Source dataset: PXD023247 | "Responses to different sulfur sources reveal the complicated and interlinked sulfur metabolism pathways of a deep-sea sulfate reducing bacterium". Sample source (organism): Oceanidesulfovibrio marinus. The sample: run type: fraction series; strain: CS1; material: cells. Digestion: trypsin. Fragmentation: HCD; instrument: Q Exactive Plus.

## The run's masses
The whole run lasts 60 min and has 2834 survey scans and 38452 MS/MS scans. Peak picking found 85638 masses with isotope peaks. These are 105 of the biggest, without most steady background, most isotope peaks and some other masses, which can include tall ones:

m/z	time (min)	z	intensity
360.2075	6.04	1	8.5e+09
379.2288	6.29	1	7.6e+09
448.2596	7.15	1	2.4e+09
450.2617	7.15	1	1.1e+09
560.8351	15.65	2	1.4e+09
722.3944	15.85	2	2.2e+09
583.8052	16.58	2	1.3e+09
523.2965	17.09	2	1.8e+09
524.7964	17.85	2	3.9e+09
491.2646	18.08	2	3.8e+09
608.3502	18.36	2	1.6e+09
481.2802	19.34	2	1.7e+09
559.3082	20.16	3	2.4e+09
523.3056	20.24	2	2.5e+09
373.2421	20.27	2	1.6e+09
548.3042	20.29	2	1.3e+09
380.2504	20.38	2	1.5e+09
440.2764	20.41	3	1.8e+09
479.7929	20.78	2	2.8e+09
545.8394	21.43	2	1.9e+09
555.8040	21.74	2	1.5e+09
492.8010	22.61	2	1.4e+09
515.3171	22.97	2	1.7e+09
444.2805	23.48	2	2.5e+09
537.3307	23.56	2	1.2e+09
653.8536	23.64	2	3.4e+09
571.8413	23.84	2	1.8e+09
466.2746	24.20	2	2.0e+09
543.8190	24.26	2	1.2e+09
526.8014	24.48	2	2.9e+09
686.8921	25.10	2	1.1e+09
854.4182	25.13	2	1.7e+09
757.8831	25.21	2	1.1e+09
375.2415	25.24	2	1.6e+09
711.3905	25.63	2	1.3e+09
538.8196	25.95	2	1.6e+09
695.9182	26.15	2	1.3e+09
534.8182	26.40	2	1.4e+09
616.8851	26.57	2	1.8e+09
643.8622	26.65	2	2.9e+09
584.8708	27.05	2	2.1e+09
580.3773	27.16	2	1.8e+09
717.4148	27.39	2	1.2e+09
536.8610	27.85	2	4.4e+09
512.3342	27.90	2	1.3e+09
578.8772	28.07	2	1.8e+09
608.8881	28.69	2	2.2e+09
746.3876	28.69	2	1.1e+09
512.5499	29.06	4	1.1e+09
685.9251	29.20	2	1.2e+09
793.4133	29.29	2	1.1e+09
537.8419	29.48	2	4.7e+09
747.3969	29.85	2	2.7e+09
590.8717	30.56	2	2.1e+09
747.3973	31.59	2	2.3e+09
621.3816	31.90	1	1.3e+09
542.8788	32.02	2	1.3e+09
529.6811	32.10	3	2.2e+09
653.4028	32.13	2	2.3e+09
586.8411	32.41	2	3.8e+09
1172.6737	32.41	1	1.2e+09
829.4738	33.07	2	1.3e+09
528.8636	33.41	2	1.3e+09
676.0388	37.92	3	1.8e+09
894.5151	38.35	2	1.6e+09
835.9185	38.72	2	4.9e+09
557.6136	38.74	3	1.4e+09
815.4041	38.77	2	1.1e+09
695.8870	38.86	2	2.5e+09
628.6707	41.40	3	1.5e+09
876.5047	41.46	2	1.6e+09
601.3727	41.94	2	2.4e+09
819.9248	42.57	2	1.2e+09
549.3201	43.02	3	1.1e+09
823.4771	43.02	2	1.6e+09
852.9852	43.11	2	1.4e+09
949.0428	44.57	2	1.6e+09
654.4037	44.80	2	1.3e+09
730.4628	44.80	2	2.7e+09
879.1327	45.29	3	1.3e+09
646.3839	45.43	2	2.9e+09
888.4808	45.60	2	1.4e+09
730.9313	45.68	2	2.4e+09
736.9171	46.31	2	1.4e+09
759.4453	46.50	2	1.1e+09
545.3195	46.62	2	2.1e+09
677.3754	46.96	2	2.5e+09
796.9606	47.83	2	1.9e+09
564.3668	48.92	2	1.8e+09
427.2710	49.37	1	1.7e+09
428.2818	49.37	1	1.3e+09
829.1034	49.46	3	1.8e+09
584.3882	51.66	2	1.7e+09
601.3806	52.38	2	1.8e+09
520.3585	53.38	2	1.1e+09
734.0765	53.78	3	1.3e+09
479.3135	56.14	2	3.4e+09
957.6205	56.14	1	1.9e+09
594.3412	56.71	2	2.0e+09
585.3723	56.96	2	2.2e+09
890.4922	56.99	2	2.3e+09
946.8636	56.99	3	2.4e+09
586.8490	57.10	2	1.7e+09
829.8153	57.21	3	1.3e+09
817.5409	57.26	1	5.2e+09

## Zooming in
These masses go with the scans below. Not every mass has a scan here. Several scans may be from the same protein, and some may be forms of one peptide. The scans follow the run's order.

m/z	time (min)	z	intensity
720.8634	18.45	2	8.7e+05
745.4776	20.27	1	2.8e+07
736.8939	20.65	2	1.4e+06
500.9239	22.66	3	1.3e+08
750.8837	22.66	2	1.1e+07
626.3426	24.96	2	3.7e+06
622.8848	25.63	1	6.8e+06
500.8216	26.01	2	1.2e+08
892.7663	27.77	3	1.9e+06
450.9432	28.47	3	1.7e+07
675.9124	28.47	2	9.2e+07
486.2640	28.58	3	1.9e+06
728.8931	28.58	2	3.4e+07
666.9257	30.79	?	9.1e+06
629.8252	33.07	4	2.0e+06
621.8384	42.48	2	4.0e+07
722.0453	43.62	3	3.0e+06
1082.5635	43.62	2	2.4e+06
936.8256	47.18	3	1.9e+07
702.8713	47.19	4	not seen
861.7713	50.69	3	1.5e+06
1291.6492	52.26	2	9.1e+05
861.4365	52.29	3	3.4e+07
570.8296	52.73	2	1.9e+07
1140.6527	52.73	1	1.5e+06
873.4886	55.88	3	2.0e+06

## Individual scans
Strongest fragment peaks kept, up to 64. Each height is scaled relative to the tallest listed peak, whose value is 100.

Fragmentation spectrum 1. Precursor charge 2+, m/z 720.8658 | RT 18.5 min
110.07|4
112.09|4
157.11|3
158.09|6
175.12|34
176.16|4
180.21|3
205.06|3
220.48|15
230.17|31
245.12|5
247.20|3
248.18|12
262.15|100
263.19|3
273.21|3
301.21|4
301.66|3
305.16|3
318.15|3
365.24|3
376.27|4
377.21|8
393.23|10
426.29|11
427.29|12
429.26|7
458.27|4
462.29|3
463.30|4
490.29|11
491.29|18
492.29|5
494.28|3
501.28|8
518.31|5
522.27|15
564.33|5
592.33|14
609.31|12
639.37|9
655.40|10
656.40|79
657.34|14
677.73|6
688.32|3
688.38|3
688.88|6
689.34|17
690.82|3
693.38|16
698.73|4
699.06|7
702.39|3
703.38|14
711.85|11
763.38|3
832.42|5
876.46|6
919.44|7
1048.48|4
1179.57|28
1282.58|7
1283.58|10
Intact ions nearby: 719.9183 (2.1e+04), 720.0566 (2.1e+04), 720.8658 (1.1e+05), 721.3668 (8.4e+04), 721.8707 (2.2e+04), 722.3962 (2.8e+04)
Ranked matches:
1. (+229.16)-YESPGLSTDSR, probability 0.99
From: Curli production assembly/transport component CsgG (E8L03_15730, A0ABX6NI27)
Interpreted peaks: imm R-NH3 112.09, y1-H2O 157.11, y1-NH3 158.09, y1 175.12, whole tag 230.17, y2-NH3 245.12, y2 262.15, a1 365.24, b1 393.23, a2 494.28, b2 522.27, b3 609.31, parent-H2O++ 711.85, b5 763.38, y8 832.42, b6 876.46, y9 919.44, y10 1048.48, b9 1179.57

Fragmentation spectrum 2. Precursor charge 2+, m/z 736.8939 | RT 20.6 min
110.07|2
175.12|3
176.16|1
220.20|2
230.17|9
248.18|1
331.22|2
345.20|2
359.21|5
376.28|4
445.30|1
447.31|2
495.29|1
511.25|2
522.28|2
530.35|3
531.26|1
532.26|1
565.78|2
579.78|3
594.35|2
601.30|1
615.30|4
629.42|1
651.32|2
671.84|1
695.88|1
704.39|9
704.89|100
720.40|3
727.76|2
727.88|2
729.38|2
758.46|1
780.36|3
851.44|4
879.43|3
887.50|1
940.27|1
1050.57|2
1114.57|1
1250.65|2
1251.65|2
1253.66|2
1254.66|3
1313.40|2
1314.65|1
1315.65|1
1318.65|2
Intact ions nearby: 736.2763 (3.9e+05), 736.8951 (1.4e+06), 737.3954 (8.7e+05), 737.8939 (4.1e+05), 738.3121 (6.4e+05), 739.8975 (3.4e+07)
Ranked matches:
1. (+229.16)-EYEEVM(+15.99)AK(+229.16), probability 0.90
From: Curli production assembly/transport component CsgG (E8L03_15730, A0ABX6NI27)
Interpreted peaks: whole tag 230.17, a1 331.22, b1 359.21, y1 376.28, y2 447.31, b2 522.28, y3-CH4SO 530.35, y3 594.35, y4-CH4SO 629.42, b3 651.32, parent-CH4SO++ 704.89, parent-H2O++ 727.88, y5-CH4SO 758.46, b4 780.36, a5 851.44, b5 879.43, y6-CH4SO 887.50, y7-CH4SO 1050.57, y7 1114.57

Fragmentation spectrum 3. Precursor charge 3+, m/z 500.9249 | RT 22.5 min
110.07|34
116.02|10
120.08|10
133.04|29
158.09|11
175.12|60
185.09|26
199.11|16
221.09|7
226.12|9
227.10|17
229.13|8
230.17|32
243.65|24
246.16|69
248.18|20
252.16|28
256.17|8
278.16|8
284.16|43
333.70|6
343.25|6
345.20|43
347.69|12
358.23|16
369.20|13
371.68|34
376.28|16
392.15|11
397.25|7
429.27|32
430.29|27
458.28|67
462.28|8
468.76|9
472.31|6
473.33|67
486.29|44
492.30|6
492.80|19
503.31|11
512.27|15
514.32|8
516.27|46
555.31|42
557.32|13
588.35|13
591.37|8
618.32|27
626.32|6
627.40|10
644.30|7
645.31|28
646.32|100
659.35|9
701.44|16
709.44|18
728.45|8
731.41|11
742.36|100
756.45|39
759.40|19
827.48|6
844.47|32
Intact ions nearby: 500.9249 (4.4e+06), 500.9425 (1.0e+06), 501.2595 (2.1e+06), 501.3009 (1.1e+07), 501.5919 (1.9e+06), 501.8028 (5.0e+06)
Ranked matches:
1. (+229.16)-QAGC(+57.02)LPEFGHR, probability 0.99
From: Alanine--glyoxylate aminotransferase family protein (E8L03_19255, A0ABX6NMI2)
Interpreted peaks: imm H 110.07, imm F 120.08, imm C(cam) 133.04, y1-NH3 158.09, y1 175.12, whole tag 230.17, b1 358.23, y3 369.20, y6++ 371.68, b2 429.27, b3 486.29, y4 516.27, a4 618.32, y5 645.31, b4 646.32, a5 731.41, y6 742.36, b5 759.40

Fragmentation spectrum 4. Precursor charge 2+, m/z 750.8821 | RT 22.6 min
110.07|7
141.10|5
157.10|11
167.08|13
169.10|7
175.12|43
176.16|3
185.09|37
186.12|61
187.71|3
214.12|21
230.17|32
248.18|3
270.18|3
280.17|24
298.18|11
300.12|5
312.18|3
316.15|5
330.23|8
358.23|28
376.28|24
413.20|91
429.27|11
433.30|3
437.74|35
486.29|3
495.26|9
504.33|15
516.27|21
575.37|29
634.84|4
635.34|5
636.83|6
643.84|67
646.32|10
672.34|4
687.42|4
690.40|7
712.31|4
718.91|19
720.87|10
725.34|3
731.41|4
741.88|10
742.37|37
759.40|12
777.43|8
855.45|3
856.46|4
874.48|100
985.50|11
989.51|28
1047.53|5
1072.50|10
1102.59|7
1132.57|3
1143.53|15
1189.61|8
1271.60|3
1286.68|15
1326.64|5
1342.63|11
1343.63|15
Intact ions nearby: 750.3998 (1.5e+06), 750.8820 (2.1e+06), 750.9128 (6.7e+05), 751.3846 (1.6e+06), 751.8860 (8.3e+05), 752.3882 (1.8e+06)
Same neutral mass as scan 3, at another charge and at about the same time. Recurring here: that scan's b1, b2, b3, b4, b5, y1, y4 and y6.
Ranked matches:
1. (+229.16)-QAGC(+57.02)LPEFGHR, probability 0.99
From: Alanine--glyoxylate aminotransferase family protein (E8L03_19255, A0ABX6NMI2)
Interpreted peaks: imm H 110.07, y1 175.12, whole tag 230.17, y2 312.18, a1 330.23, b1 358.23, b2 429.27, b3 486.29, y4 516.27, b4 646.32, y6-NH3 725.34, a5 731.41, parent-H2O++ 741.88, y6 742.37, b5 759.40, y7 855.45, b6 856.46, b7 985.50, y9 1072.50, b8 1132.57, y10 1143.53, b10 1326.64

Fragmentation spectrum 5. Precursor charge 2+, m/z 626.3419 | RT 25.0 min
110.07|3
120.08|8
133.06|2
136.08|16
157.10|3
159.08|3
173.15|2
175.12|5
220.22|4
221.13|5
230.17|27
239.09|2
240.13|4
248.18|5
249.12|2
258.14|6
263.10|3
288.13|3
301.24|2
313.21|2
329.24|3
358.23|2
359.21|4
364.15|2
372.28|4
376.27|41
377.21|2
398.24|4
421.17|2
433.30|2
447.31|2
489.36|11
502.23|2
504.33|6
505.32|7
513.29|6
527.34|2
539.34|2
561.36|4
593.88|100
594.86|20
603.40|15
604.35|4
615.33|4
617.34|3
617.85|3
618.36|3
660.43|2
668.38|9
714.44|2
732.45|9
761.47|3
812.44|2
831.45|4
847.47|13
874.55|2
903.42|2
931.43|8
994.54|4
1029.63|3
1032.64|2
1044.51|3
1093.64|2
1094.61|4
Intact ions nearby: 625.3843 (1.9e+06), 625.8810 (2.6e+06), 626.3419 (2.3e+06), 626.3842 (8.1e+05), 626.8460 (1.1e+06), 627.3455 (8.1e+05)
Ranked matches:
1. VGTFDENLK(+229.16), probability 0.99
From: Glycosyltransferase (E8L03_01200, A0ABX6NAL0)
Interpreted peaks: imm F 120.08, b2 157.10, whole tag 230.17, b3-H2O 240.13, b3 258.14, int TFD 364.15, y1 376.27, int GTFD 421.17, y2 489.36, b5-H2O 502.23, y3 603.40, parent-H2O++ 617.34, parent-H2O++ isotope 617.85, y4-H2O 714.44, y4 732.45, y5 847.47, y6 994.54

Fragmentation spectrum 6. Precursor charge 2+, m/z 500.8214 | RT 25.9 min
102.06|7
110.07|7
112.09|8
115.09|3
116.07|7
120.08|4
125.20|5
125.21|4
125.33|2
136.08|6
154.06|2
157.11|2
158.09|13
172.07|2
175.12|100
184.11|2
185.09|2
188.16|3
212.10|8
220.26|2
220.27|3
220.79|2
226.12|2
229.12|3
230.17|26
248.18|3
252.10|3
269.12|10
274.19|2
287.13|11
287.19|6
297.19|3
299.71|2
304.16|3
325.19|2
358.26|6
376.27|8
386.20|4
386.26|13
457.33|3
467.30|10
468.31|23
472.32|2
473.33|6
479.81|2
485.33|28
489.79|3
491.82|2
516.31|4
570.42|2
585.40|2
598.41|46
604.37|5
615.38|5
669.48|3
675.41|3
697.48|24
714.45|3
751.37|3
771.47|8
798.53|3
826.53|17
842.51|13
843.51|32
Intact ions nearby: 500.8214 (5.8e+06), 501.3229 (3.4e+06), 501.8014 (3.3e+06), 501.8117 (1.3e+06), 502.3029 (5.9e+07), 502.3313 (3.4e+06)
Ranked matches:
1. (+229.16)-GVVLVER, probability 0.99
From: NUDIX hydrolase (E8L03_00775, A0ABX6NBT5)
Interpreted peaks: imm E 102.06, imm R-NH3 112.09, y1-H2O 157.11, y1-NH3 158.09, y1 175.12, int VE 229.12, whole tag 230.17, y2-NH3 287.13, b1 287.19, y2 304.16, a2 358.26, y3-NH3 386.20, b2 386.26, a3 457.33, b3 485.33, parent-H2O++ 491.82, y4 516.31, a4 570.42, b4 598.41, y5 615.38, a5 669.48, b5 697.48, y6 714.45, a6 798.53, b6 826.53

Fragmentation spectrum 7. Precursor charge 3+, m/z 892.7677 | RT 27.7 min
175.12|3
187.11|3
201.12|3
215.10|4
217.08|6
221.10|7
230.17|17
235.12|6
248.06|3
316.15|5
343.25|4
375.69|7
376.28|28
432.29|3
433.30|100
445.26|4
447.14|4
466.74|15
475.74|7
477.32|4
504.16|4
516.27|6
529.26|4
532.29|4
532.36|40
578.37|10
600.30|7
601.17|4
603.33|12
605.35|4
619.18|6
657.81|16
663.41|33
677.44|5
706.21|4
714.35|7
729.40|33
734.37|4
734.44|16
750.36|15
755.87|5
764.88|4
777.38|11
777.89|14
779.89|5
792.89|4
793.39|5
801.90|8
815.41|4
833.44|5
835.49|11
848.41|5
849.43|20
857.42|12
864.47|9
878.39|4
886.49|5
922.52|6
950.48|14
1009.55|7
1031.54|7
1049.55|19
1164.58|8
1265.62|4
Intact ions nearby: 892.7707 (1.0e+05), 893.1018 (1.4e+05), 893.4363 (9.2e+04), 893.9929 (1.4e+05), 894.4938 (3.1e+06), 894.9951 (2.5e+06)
Ranked matches:
1. (+229.16)-SQSAM(+15.99)VTVDTDDGDSSTAMVGK(+229.16), probability 0.99
From: Curli production assembly/transport component CsgG (E8L03_15730, A0ABX6NI27)
Interpreted peaks: int VD-CO 187.11, int VT 201.12, int VD 215.10, int DT 217.08, whole tag 230.17, int TVD 316.15, y1 376.28, y2 433.30, b2 445.26, int DTDD 447.14, b3 532.29, y3 532.36, b4 603.33, y4 663.41, y5 734.44, b5 750.36, y6 835.49, b6 849.43, y7 922.52, b7 950.48, y8 1009.55, b8-H2O 1031.54, b8 1049.55, b9 1164.58, b10 1265.62

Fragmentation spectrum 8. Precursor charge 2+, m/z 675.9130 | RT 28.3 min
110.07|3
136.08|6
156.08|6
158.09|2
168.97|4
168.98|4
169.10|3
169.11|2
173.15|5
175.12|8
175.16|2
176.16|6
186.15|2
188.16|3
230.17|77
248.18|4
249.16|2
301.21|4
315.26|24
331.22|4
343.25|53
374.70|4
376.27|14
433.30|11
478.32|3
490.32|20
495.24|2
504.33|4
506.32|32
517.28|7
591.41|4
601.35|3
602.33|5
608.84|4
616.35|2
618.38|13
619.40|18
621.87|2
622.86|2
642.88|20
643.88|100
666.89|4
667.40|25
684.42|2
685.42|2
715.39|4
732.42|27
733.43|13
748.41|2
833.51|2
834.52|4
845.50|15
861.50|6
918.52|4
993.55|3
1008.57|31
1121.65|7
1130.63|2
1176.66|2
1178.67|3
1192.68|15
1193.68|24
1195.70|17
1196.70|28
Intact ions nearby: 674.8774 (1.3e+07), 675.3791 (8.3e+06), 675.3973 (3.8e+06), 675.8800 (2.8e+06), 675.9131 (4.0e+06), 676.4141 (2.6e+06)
Ranked matches:
1. (+229.16)-IYINQGGK(+229.16), probability 0.99
From: Curli production assembly/transport component CsgG (E8L03_15730, A0ABX6NI27)
Interpreted peaks: imm Y 136.08, whole tag 230.17, a1 315.26, b1 343.25, y1 376.27, y2 433.30, a2 478.32, y3 490.32, b2 506.32, a3 591.41, y4-NH3 601.35, y4 618.38, b3 619.40, parent-NH3++ 667.40, y5-NH3 715.39, y5 732.42, y6 845.50, b5 861.50, b6 918.52, y7 1008.57
Probably co-isolated: (+229.16)-ATDVMVAGK(+229.16)/2 at m/z 675.40, with y3 504.33, b3 517.28, b4 616.35, y6 833.51

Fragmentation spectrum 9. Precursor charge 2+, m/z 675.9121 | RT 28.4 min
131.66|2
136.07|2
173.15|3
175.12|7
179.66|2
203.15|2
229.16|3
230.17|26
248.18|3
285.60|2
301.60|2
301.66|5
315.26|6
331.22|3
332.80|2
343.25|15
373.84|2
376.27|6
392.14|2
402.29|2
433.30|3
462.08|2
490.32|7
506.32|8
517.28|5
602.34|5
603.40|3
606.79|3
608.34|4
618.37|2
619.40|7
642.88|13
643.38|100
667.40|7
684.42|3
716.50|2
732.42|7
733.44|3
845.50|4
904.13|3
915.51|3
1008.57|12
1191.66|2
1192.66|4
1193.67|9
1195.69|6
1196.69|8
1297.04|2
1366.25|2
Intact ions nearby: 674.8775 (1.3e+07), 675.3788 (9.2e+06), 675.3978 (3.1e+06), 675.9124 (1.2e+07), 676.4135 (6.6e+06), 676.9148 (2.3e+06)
Same precursor as scan 8 and at about the same time. The peaks in common include scan 8's b3, y1, y2, y3, y4, y5, y6 and y7.
Ranked matches:
1. (+229.16)-IYINQGGK(+229.16), probability 0.99
From: Curli production assembly/transport component CsgG (E8L03_15730, A0ABX6NI27)
Interpreted peaks: imm Y 136.07, whole tag 230.17, a1 315.26, b1 343.25, y1 376.27, y2 433.30, y3 490.32, b2 506.32, y4 618.37, b3 619.40, parent-NH3++ 667.40, y5 732.42, b4 733.44, y6 845.50, y7 1008.57

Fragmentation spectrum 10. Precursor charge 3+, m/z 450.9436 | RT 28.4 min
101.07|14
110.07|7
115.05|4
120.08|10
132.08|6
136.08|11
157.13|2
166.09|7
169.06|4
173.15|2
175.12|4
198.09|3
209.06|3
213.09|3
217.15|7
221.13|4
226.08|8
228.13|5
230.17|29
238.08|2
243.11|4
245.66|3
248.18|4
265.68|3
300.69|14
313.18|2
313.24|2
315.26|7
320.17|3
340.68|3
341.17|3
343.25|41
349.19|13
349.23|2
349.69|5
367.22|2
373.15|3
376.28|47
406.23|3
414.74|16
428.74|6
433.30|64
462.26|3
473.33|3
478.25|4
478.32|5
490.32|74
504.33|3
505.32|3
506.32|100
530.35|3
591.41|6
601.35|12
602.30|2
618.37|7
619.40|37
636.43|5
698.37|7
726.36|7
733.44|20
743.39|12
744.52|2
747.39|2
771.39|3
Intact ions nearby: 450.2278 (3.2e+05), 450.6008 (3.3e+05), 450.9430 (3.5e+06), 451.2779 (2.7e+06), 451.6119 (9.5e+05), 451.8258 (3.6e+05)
The same neutral mass as scan 9, at another charge and at about the same time. Recurring here: scan 9's b1, b2, b3, b4, y1, y2, y3 and y4.
Ranked matches:
1. (+229.16)-IYINQGGK(+229.16), probability 0.99
From: Curli production assembly/transport component CsgG (E8L03_15730, A0ABX6NI27)
Interpreted peaks: imm Q 101.07, int GG 115.05, imm Y 136.08, y2++ 217.15, int IN 228.13, whole tag 230.17, int NQ 243.11, y3++ 245.66, a1 315.26, b1 343.25, y1 376.28, y6-NH3++ 414.74, y2 433.30, a2 478.32, y3 490.32, b2 506.32, a3 591.41, y4-NH3 601.35, y4 618.37, b3 619.40, b4 733.44

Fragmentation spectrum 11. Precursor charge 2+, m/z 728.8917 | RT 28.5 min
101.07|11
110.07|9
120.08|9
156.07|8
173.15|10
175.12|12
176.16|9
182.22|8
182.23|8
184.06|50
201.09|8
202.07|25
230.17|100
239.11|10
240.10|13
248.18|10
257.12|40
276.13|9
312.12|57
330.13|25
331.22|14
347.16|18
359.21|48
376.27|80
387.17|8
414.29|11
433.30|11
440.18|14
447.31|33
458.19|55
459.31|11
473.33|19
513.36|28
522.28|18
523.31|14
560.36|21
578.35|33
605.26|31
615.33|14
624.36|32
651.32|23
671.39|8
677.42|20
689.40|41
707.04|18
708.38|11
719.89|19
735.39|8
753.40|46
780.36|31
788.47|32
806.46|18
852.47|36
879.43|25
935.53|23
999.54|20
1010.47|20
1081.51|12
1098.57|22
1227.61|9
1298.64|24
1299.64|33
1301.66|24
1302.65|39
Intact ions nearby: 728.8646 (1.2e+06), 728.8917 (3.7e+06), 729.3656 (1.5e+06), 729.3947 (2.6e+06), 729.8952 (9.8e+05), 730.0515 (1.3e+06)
Relative to scan 2, this peptide measures about 16.00 Da lighter. Recurring here: scan 2's b1, b2, b3, b4, b5, y1 and y2. Shifted by that mass: scan 2's y3 to 578.35, y7 to 1098.57.
Ranked matches:
1. (+229.16)-EYEEVMAK(+229.16), probability 0.99
From: Curli production assembly/transport component CsgG (E8L03_15730, A0ABX6NI27)
Interpreted peaks: whole tag 230.17, a1 331.22, b1 359.21, y1 376.27, y2 447.31, b2 522.28, y3 578.35, b3 651.32, y4 677.42, parent-H2O++ 719.89, b4 780.36, y5 806.46, b5 879.43, b6 1010.47, b7 1081.51, y7 1098.57

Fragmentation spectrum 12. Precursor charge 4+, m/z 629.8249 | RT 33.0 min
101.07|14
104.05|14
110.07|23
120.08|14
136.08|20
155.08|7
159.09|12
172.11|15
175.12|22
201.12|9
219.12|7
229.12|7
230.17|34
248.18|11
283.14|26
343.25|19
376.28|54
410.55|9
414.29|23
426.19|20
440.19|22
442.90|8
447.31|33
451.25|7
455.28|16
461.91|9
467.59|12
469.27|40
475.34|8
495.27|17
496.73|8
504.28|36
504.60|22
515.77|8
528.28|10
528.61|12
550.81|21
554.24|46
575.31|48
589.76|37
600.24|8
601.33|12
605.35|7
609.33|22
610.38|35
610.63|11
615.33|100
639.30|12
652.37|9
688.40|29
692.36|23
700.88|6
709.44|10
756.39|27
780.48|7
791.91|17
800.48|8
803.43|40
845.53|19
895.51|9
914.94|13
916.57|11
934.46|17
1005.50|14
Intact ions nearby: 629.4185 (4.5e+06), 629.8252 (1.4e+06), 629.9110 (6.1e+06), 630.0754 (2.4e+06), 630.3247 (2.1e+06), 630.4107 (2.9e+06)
Ranked matches:
1. (+229.16)-RTEALHYEPGQAMDLASLER, probability 0.99
From: Alanine--glyoxylate aminotransferase family protein (E8L03_19255, A0ABX6NMI2)
Interpreted peaks: imm Q 101.07, imm M 104.05, imm H 110.07, imm Y 136.08, int PG 155.08, y1 175.12, int SL 201.12, int DL 229.12, whole tag 230.17, int PGQ 283.14, b8+++ 410.55, b9+++ 442.90, b10+++ 461.91, b6++ 469.27, y4 504.28, b11+++ 504.60, b12+++ 528.28, b12+++ isotope 528.61, b7++ 550.81, y5 575.31, int PGQAMD 600.24, y16+++ 610.63, b8++ 615.33, y6 688.40, b10++ 692.36, b11++ 756.39, b12++ 791.91, b5 800.48, y7 803.43, b14++ 914.94, y8 934.46, y9 1005.50

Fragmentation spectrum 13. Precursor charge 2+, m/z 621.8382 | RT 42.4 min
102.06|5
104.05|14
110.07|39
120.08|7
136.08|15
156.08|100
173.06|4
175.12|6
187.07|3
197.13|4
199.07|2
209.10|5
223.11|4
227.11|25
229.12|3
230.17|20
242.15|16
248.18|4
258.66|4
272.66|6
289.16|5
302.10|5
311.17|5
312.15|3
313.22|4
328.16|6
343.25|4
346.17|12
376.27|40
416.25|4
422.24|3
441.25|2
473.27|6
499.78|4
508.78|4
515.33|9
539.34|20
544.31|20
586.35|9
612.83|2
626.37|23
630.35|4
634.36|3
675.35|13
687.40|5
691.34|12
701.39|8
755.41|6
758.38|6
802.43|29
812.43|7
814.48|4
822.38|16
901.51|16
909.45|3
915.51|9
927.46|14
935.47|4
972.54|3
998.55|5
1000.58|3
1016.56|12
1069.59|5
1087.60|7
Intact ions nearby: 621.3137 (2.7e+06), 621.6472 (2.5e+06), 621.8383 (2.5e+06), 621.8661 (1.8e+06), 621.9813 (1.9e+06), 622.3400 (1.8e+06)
Ranked matches:
1. (+229.16)-GWITDLTAH, probability 0.99
From: Alanine--glyoxylate aminotransferase family protein (E8L03_19255, A0ABX6NMI2)
Interpreted peaks: imm H 110.07, y1 156.08, y2-H2O 209.10, y2 227.11, whole tag 230.17, y3 328.16, y4 441.25, b2 473.27, b3 586.35, parent-H2O++ 612.83, b4 687.40, b5 802.43, b6 915.51, b7-H2O 998.55, b7 1016.56, b8-H2O 1069.59, b8 1087.60

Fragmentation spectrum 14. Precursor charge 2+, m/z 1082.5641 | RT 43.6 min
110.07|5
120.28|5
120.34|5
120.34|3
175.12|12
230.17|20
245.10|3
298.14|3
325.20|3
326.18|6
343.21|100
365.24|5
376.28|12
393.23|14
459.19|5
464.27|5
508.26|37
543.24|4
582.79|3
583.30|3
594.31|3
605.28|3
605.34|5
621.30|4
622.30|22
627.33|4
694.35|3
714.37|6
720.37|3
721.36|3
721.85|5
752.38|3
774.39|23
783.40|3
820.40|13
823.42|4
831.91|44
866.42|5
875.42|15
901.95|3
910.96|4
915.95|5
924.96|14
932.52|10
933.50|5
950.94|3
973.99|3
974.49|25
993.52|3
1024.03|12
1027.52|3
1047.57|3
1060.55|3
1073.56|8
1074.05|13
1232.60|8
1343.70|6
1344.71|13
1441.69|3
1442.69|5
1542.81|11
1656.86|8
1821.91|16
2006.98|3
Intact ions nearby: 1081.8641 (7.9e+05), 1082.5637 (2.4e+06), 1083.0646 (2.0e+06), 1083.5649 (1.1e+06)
Ranked matches:
1. (+229.16)-YDNPTPTVDVVIYDPAR, probability 0.99
From: NUDIX hydrolase (E8L03_00775, A0ABX6NBT5)
Interpreted peaks: y1 175.12, whole tag 230.17, y3-H2O 325.20, y3-NH3 326.18, y3 343.21, a1 365.24, b1 393.23, b2 508.26, a3 594.31, b3-NH3 605.28, y5 621.30, b3 622.30, b5 820.40, y8 932.52, parent-H2O++ 1073.56, parent-NH3++ 1074.05, b9 1232.60, y12 1344.71, y14 1542.81, y15 1656.86, b14 1821.91

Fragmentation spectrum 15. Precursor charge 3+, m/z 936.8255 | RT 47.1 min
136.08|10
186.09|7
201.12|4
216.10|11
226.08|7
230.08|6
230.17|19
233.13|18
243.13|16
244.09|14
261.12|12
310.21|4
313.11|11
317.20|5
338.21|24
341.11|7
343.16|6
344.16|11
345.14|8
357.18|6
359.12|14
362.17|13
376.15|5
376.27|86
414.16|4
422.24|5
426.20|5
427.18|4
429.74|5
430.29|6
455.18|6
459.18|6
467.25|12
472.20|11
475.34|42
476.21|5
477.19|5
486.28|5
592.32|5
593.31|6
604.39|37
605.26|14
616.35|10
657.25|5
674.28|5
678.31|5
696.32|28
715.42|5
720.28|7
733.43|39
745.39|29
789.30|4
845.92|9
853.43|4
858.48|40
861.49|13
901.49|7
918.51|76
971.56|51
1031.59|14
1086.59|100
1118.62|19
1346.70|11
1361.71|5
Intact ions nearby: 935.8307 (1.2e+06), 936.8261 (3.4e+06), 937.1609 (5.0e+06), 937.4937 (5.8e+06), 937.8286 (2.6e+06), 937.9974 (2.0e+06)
Ranked matches:
1. (+229.16)-SLGEELIDPYTNESLGQEEVK(+229.16), probability 0.99
From: Curli production assembly/transport component CsgG (E8L03_15730, A0ABX6NI27)
Interpreted peaks: imm Y 136.08, int GQ 186.09, int SL 201.12, int TN 216.10, int NE-H2O 226.08, whole tag 230.17, int PY-CO 233.13, int EL 243.13, int NE 244.09, int PY 261.12, b1 317.20, int PYT-H2O 344.16, int TNE 345.14, int PYT 362.17, int DPY 376.15, y1 376.27, y5-H2O++ 422.24, b2 430.29, y2 475.34, int PYTN 476.21, int DPYT 477.19, y3 604.39, int PYTNE 605.26, b4 616.35, y4-H2O 715.42, y4 733.43, b5 745.39, y13-NH3++ 853.43, b6 858.48, y5 861.49, y6-NH3 901.49, y6 918.51, b7 971.56, y7 1031.59, b8 1086.59, y8 1118.62, b10 1346.70, y10 1361.71

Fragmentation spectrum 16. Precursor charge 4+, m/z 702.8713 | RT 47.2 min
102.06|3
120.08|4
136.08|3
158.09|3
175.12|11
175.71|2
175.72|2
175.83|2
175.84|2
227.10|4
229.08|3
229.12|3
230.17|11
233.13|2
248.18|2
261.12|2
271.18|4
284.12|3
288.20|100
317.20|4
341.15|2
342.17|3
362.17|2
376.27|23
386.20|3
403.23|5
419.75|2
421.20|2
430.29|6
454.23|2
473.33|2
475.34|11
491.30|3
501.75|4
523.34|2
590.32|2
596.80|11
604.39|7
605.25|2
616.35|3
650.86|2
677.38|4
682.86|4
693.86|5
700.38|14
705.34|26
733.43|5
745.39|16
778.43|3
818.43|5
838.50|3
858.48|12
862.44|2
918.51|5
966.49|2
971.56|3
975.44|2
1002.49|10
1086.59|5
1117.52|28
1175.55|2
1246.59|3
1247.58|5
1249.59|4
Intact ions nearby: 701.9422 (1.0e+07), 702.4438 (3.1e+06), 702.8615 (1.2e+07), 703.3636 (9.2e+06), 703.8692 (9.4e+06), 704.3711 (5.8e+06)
The same neutral mass as scan 15, in a different charge state and at about the same time. Recurring here: that scan's b6, b7, b8, y1, y2, y3, y4 and y6.
Ranked matches:
1. (+229.16)-SLGEELIDPYTNESLGQEEVK(+229.16), probability 0.99
From: Curli production assembly/transport component CsgG (E8L03_15730, A0ABX6NI27)
Interpreted peaks: imm E 102.06, imm Y 136.08, whole tag 230.17, b1 317.20, int PYT 362.17, y1 376.27, int SLGQ 386.20, b2 430.29, y2 475.34, y3 604.39, int PYTNE 605.25, b4 616.35, y4 733.43, b5 745.39, b6 858.48, y6 918.51, b7 971.56, b8 1086.59

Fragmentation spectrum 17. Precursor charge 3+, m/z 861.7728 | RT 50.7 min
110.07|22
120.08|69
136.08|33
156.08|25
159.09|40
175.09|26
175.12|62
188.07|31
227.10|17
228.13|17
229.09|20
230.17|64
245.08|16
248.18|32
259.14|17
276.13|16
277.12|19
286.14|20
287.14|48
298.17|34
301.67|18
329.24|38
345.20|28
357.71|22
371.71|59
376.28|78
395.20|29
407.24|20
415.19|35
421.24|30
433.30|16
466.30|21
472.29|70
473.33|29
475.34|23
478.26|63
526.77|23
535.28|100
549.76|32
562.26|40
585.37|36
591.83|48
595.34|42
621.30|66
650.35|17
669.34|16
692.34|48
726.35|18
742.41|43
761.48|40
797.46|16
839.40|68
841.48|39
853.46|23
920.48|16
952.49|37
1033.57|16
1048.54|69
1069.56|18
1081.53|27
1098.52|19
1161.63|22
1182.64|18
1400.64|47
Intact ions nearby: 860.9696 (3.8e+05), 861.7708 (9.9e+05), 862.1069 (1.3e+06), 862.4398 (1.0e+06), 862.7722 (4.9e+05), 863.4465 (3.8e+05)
Ranked matches:
1. (+229.16)-VHEFVNNLDGFELFAPEGYR with an M+1 precursor, probability 0.99
From: Alanine--glyoxylate aminotransferase family protein (E8L03_19255, A0ABX6NMI2)
Interpreted peaks: imm H 110.07, imm F 120.08, imm Y 136.08, y1 175.12, int PE 227.10, int NL 228.13, int NN 229.09, whole tag 230.17, int EF 277.12, int LDG 286.14, b3++ 298.17, b1 329.24, b4++ 371.71, y3 395.20, b5++ 421.24, b2 466.30, b6++ 478.26, b7-NH3++ 526.77, b7++ 535.28, b8++ 591.83, b3 595.34, y5 621.30, b10-NH3++ 669.34, y6 692.34, b4 742.41, y7 839.40, b5 841.48, y8 952.49, b7 1069.56, y9 1081.53, b8 1182.64, y12 1400.64

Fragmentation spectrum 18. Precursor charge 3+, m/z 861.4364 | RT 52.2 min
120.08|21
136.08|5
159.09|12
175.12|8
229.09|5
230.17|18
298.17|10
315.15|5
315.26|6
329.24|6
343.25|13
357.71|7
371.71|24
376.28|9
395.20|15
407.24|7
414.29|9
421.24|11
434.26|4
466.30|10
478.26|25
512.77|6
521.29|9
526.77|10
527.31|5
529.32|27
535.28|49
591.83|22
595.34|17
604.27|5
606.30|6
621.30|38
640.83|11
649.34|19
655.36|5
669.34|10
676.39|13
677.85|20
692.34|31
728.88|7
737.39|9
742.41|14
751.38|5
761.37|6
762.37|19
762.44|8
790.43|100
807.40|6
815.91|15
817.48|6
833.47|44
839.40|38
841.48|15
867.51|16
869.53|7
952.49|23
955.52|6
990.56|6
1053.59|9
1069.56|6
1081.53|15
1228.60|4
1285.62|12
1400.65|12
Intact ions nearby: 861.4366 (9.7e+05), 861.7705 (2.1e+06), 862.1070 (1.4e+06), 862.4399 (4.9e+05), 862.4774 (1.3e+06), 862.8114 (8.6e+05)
Ranked matches:
1. (+229.16)-VHEFVNNLDGFELFAPEGYR, probability 0.99
From: Alanine--glyoxylate aminotransferase family protein (E8L03_19255, A0ABX6NMI2)
Interpreted peaks: imm F 120.08, imm Y 136.08, y1 175.12, int NN 229.09, whole tag 230.17, b3++ 298.17, b1 329.24, b4++ 371.71, y3 395.20, b5++ 421.24, b2 466.30, b6++ 478.26, b7-NH3++ 526.77, b7++ 535.28, b8++ 591.83, b3 595.34, y5-NH3 604.27, y5 621.30, b9-NH3++ 640.83, b9++ 649.34, b10-NH3++ 669.34, b10++ 677.85, y6 692.34, b4 742.41, b11++ 751.38, b12-NH3++ 807.40, b12++ 815.91, y7 839.40, b5 841.48, y8 952.49, b6 955.52, b7 1069.56, y9 1081.53, y10 1228.60, y11 1285.62, y12 1400.65

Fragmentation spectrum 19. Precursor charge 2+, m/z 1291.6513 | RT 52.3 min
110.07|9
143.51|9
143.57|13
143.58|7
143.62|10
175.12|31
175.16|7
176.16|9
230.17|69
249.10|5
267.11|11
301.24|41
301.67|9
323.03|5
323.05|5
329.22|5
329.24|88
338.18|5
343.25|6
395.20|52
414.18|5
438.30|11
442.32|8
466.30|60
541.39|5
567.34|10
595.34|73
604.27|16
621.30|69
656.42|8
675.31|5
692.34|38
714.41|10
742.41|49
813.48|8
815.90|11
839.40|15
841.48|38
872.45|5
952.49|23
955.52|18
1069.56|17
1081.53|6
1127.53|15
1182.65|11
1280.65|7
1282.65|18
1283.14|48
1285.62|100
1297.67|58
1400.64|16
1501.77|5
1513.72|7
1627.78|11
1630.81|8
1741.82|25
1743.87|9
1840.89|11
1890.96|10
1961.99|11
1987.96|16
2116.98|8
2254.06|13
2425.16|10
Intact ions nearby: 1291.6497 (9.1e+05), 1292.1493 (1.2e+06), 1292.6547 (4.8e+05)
The same neutral mass as scan 18, in a different charge state and at about the same time. The peaks in common include that scan's y3, y5, y6, y7, y8, y9, y11 and y12.
Ranked matches:
1. (+229.16)-VHEFVNNLDGFELFAPEGYR, probability 0.99
From: Alanine--glyoxylate aminotransferase family protein (E8L03_19255, A0ABX6NMI2)
Interpreted peaks: imm H 110.07, y1 175.12, whole tag 230.17, int HE-H2O 249.10, int HE 267.11, a1 301.24, b1 329.24, y2 338.18, y3 395.20, int HEF 414.18, a2 438.30, b2 466.30, a3 567.34, b3 595.34, y5-NH3 604.27, y5 621.30, y6-NH3 675.31, y6 692.34, a4 714.41, b4 742.41, a5 813.48, b12++ 815.90, y7 839.40, b5 841.48, b13++ 872.45, y8 952.49, b6 955.52, b7 1069.56, y9 1081.53, y19++ 1127.53, b8 1182.65, b9-NH3 1280.65, parent-H2O++ 1282.65, parent-NH3++ 1283.14, y11 1285.62, b9 1297.67, y12 1400.64, b11 1501.77, y13 1513.72, y14 1627.78, b12 1630.81, y15 1741.82, y16 1840.89, b14 1890.96, b15 1961.99, y17 1987.96, y18 2116.98, y19 2254.06

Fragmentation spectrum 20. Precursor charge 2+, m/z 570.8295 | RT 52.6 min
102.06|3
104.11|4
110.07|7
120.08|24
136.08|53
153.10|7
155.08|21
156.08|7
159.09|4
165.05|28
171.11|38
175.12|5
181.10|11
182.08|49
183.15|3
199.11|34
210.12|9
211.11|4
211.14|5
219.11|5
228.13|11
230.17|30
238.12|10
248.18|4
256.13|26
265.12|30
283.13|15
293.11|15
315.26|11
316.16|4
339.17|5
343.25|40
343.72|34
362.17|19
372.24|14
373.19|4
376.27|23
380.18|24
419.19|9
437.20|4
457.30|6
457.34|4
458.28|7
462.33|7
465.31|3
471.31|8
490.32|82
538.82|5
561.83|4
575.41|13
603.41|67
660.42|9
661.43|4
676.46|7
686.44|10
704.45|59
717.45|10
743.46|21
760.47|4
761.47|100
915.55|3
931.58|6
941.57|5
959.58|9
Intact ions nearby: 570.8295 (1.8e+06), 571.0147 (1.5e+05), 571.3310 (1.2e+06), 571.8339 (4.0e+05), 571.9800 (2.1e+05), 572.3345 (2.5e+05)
Ranked matches:
1. (+229.16)-LFITGPTY, probability 0.99
From: Alanine--glyoxylate aminotransferase family protein (E8L03_19255, A0ABX6NMI2)
Interpreted peaks: imm F 120.08, imm Y 136.08, int GP 155.08, int PT-CO 171.11, int PT-H2O 181.10, y1 182.08, int PT 199.11, whole tag 230.17, int TGP-H2O 238.12, int TGP 256.13, y2-H2O 265.12, y2 283.13, a1 315.26, b1 343.25, y3-H2O 362.17, y3 380.18, y4-H2O 419.19, y4 437.20, a2 462.33, b2 490.32, parent-H2O++ 561.83, a3 575.41, b3 603.41, a4 676.46, b4-H2O 686.44, b4 704.45, b5-H2O 743.46, b5 761.47, a7 931.58, b7-H2O 941.57, b7 959.58

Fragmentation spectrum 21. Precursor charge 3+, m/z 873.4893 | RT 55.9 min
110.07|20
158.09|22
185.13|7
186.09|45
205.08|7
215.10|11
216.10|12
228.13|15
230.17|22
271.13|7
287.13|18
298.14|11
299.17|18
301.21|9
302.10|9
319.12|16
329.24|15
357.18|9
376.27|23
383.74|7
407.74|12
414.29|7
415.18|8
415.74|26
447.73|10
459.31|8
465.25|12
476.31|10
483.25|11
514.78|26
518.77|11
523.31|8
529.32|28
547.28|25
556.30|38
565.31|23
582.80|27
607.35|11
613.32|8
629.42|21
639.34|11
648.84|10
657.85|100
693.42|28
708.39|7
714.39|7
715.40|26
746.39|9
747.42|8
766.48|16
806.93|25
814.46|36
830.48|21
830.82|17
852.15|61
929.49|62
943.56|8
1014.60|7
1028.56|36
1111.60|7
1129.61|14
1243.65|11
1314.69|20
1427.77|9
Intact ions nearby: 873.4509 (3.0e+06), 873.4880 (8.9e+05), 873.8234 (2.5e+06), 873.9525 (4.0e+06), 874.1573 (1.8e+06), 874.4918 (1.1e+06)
Ranked matches:
1. (+229.16)-AFEGIM(+15.99)AAGALDVLALHGIM(+15.99)K(+229.16), probability 0.90
From: LarC family nickel insertion protein (E8L03_17245, A0ABX6NMP7)
Interpreted peaks: imm H 110.07, whole tag 230.17, b1 301.21, y1 376.27, y5-CH4SO++ 383.74, y5++ 415.74, y2-CH4SO 459.31, y2 523.31, y4-CH4SO 629.42, y4 693.42, b5 747.42, y5-CH4SO 766.48, y5 830.48, parent-CH4SO+++ 852.15, y6 943.56, y7 1014.60, b13-CH4SO 1427.77

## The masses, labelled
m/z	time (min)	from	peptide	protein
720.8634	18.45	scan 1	(+229.16)-YESPGLSTDSR	Curli production assembly/transport component CsgG (A0ABX6NI27)
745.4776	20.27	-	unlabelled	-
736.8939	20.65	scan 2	(+229.16)-EYEEVM(+15.99)AK(+229.16)	Curli production assembly/transport component CsgG (A0ABX6NI27)
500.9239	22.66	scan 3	(+229.16)-QAGC(+57.02)LPEFGHR	Alanine--glyoxylate aminotransferase family protein (A0ABX6NMI2)
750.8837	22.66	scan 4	(+229.16)-QAGC(+57.02)LPEFGHR	Alanine--glyoxylate aminotransferase family protein (A0ABX6NMI2)
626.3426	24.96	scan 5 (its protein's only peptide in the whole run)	VGTFDENLK(+229.16)	Glycosyltransferase (A0ABX6NAL0) (rests on one peptide)
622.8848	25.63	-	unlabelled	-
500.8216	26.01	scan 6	(+229.16)-GVVLVER	NUDIX hydrolase (A0ABX6NBT5)
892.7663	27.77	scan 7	(+229.16)-SQSAM(+15.99)VTVDTDDGDSSTAMVGK(+229.16)	Curli production assembly/transport component CsgG (A0ABX6NI27)
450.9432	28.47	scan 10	(+229.16)-IYINQGGK(+229.16)	Curli production assembly/transport component CsgG (A0ABX6NI27)
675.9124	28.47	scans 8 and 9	(+229.16)-IYINQGGK(+229.16)	Curli production assembly/transport component CsgG (A0ABX6NI27)
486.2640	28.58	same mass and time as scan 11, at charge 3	(+229.16)-EYEEVMAK(+229.16)	Curli production assembly/transport component CsgG (A0ABX6NI27)
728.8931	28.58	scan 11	(+229.16)-EYEEVMAK(+229.16)	Curli production assembly/transport component CsgG (A0ABX6NI27)
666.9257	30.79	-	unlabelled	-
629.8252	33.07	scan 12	(+229.16)-RTEALHYEPGQAMDLASLER	Alanine--glyoxylate aminotransferase family protein (A0ABX6NMI2)
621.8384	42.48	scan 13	(+229.16)-GWITDLTAH	Alanine--glyoxylate aminotransferase family protein (A0ABX6NMI2)
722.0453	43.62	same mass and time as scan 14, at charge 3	(+229.16)-YDNPTPTVDVVIYDPAR	NUDIX hydrolase (A0ABX6NBT5)
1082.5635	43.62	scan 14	(+229.16)-YDNPTPTVDVVIYDPAR	NUDIX hydrolase (A0ABX6NBT5)
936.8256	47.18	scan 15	(+229.16)-SLGEELIDPYTNESLGQEEVK(+229.16)	Curli production assembly/transport component CsgG (A0ABX6NI27)
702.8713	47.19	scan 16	(+229.16)-SLGEELIDPYTNESLGQEEVK(+229.16)	Curli production assembly/transport component CsgG (A0ABX6NI27)
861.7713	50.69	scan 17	(+229.16)-VHEFVNNLDGFELFAPEGYR with an M+1 precursor	Alanine--glyoxylate aminotransferase family protein (A0ABX6NMI2)
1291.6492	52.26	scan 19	(+229.16)-VHEFVNNLDGFELFAPEGYR	Alanine--glyoxylate aminotransferase family protein (A0ABX6NMI2)
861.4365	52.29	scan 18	(+229.16)-VHEFVNNLDGFELFAPEGYR	Alanine--glyoxylate aminotransferase family protein (A0ABX6NMI2)
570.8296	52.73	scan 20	(+229.16)-LFITGPTY	Alanine--glyoxylate aminotransferase family protein (A0ABX6NMI2)
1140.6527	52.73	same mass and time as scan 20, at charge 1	(+229.16)-LFITGPTY	Alanine--glyoxylate aminotransferase family protein (A0ABX6NMI2)
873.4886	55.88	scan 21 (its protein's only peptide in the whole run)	(+229.16)-AFEGIM(+15.99)AAGALDVLALHGIM(+15.99)K(+229.16)	LarC family nickel insertion protein (A0ABX6NMP7) (rests on one peptide)

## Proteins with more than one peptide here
- Scans 1, 2, 7, 8, 9, 10, 11, 15 and 16: 5 peptides of Curli production assembly/transport component CsgG (E8L03_15730, A0ABX6NI27). These scans cover residues 73-94, 134-144, 186-193, 317-324 and 336-356 of its 424 residues.
- Scans 3, 4, 12, 13, 17, 18, 19 and 20: 5 peptides of Alanine--glyoxylate aminotransferase family protein (E8L03_19255, A0ABX6NMI2). These scans cover residues 11-18, 25-35, 111-130, 226-234 and 282-301 of its 383 residues.
- Scans 6 and 14: 2 peptides of NUDIX hydrolase (E8L03_00775, A0ABX6NBT5). These scans cover residues 19-42 of its 154 residues.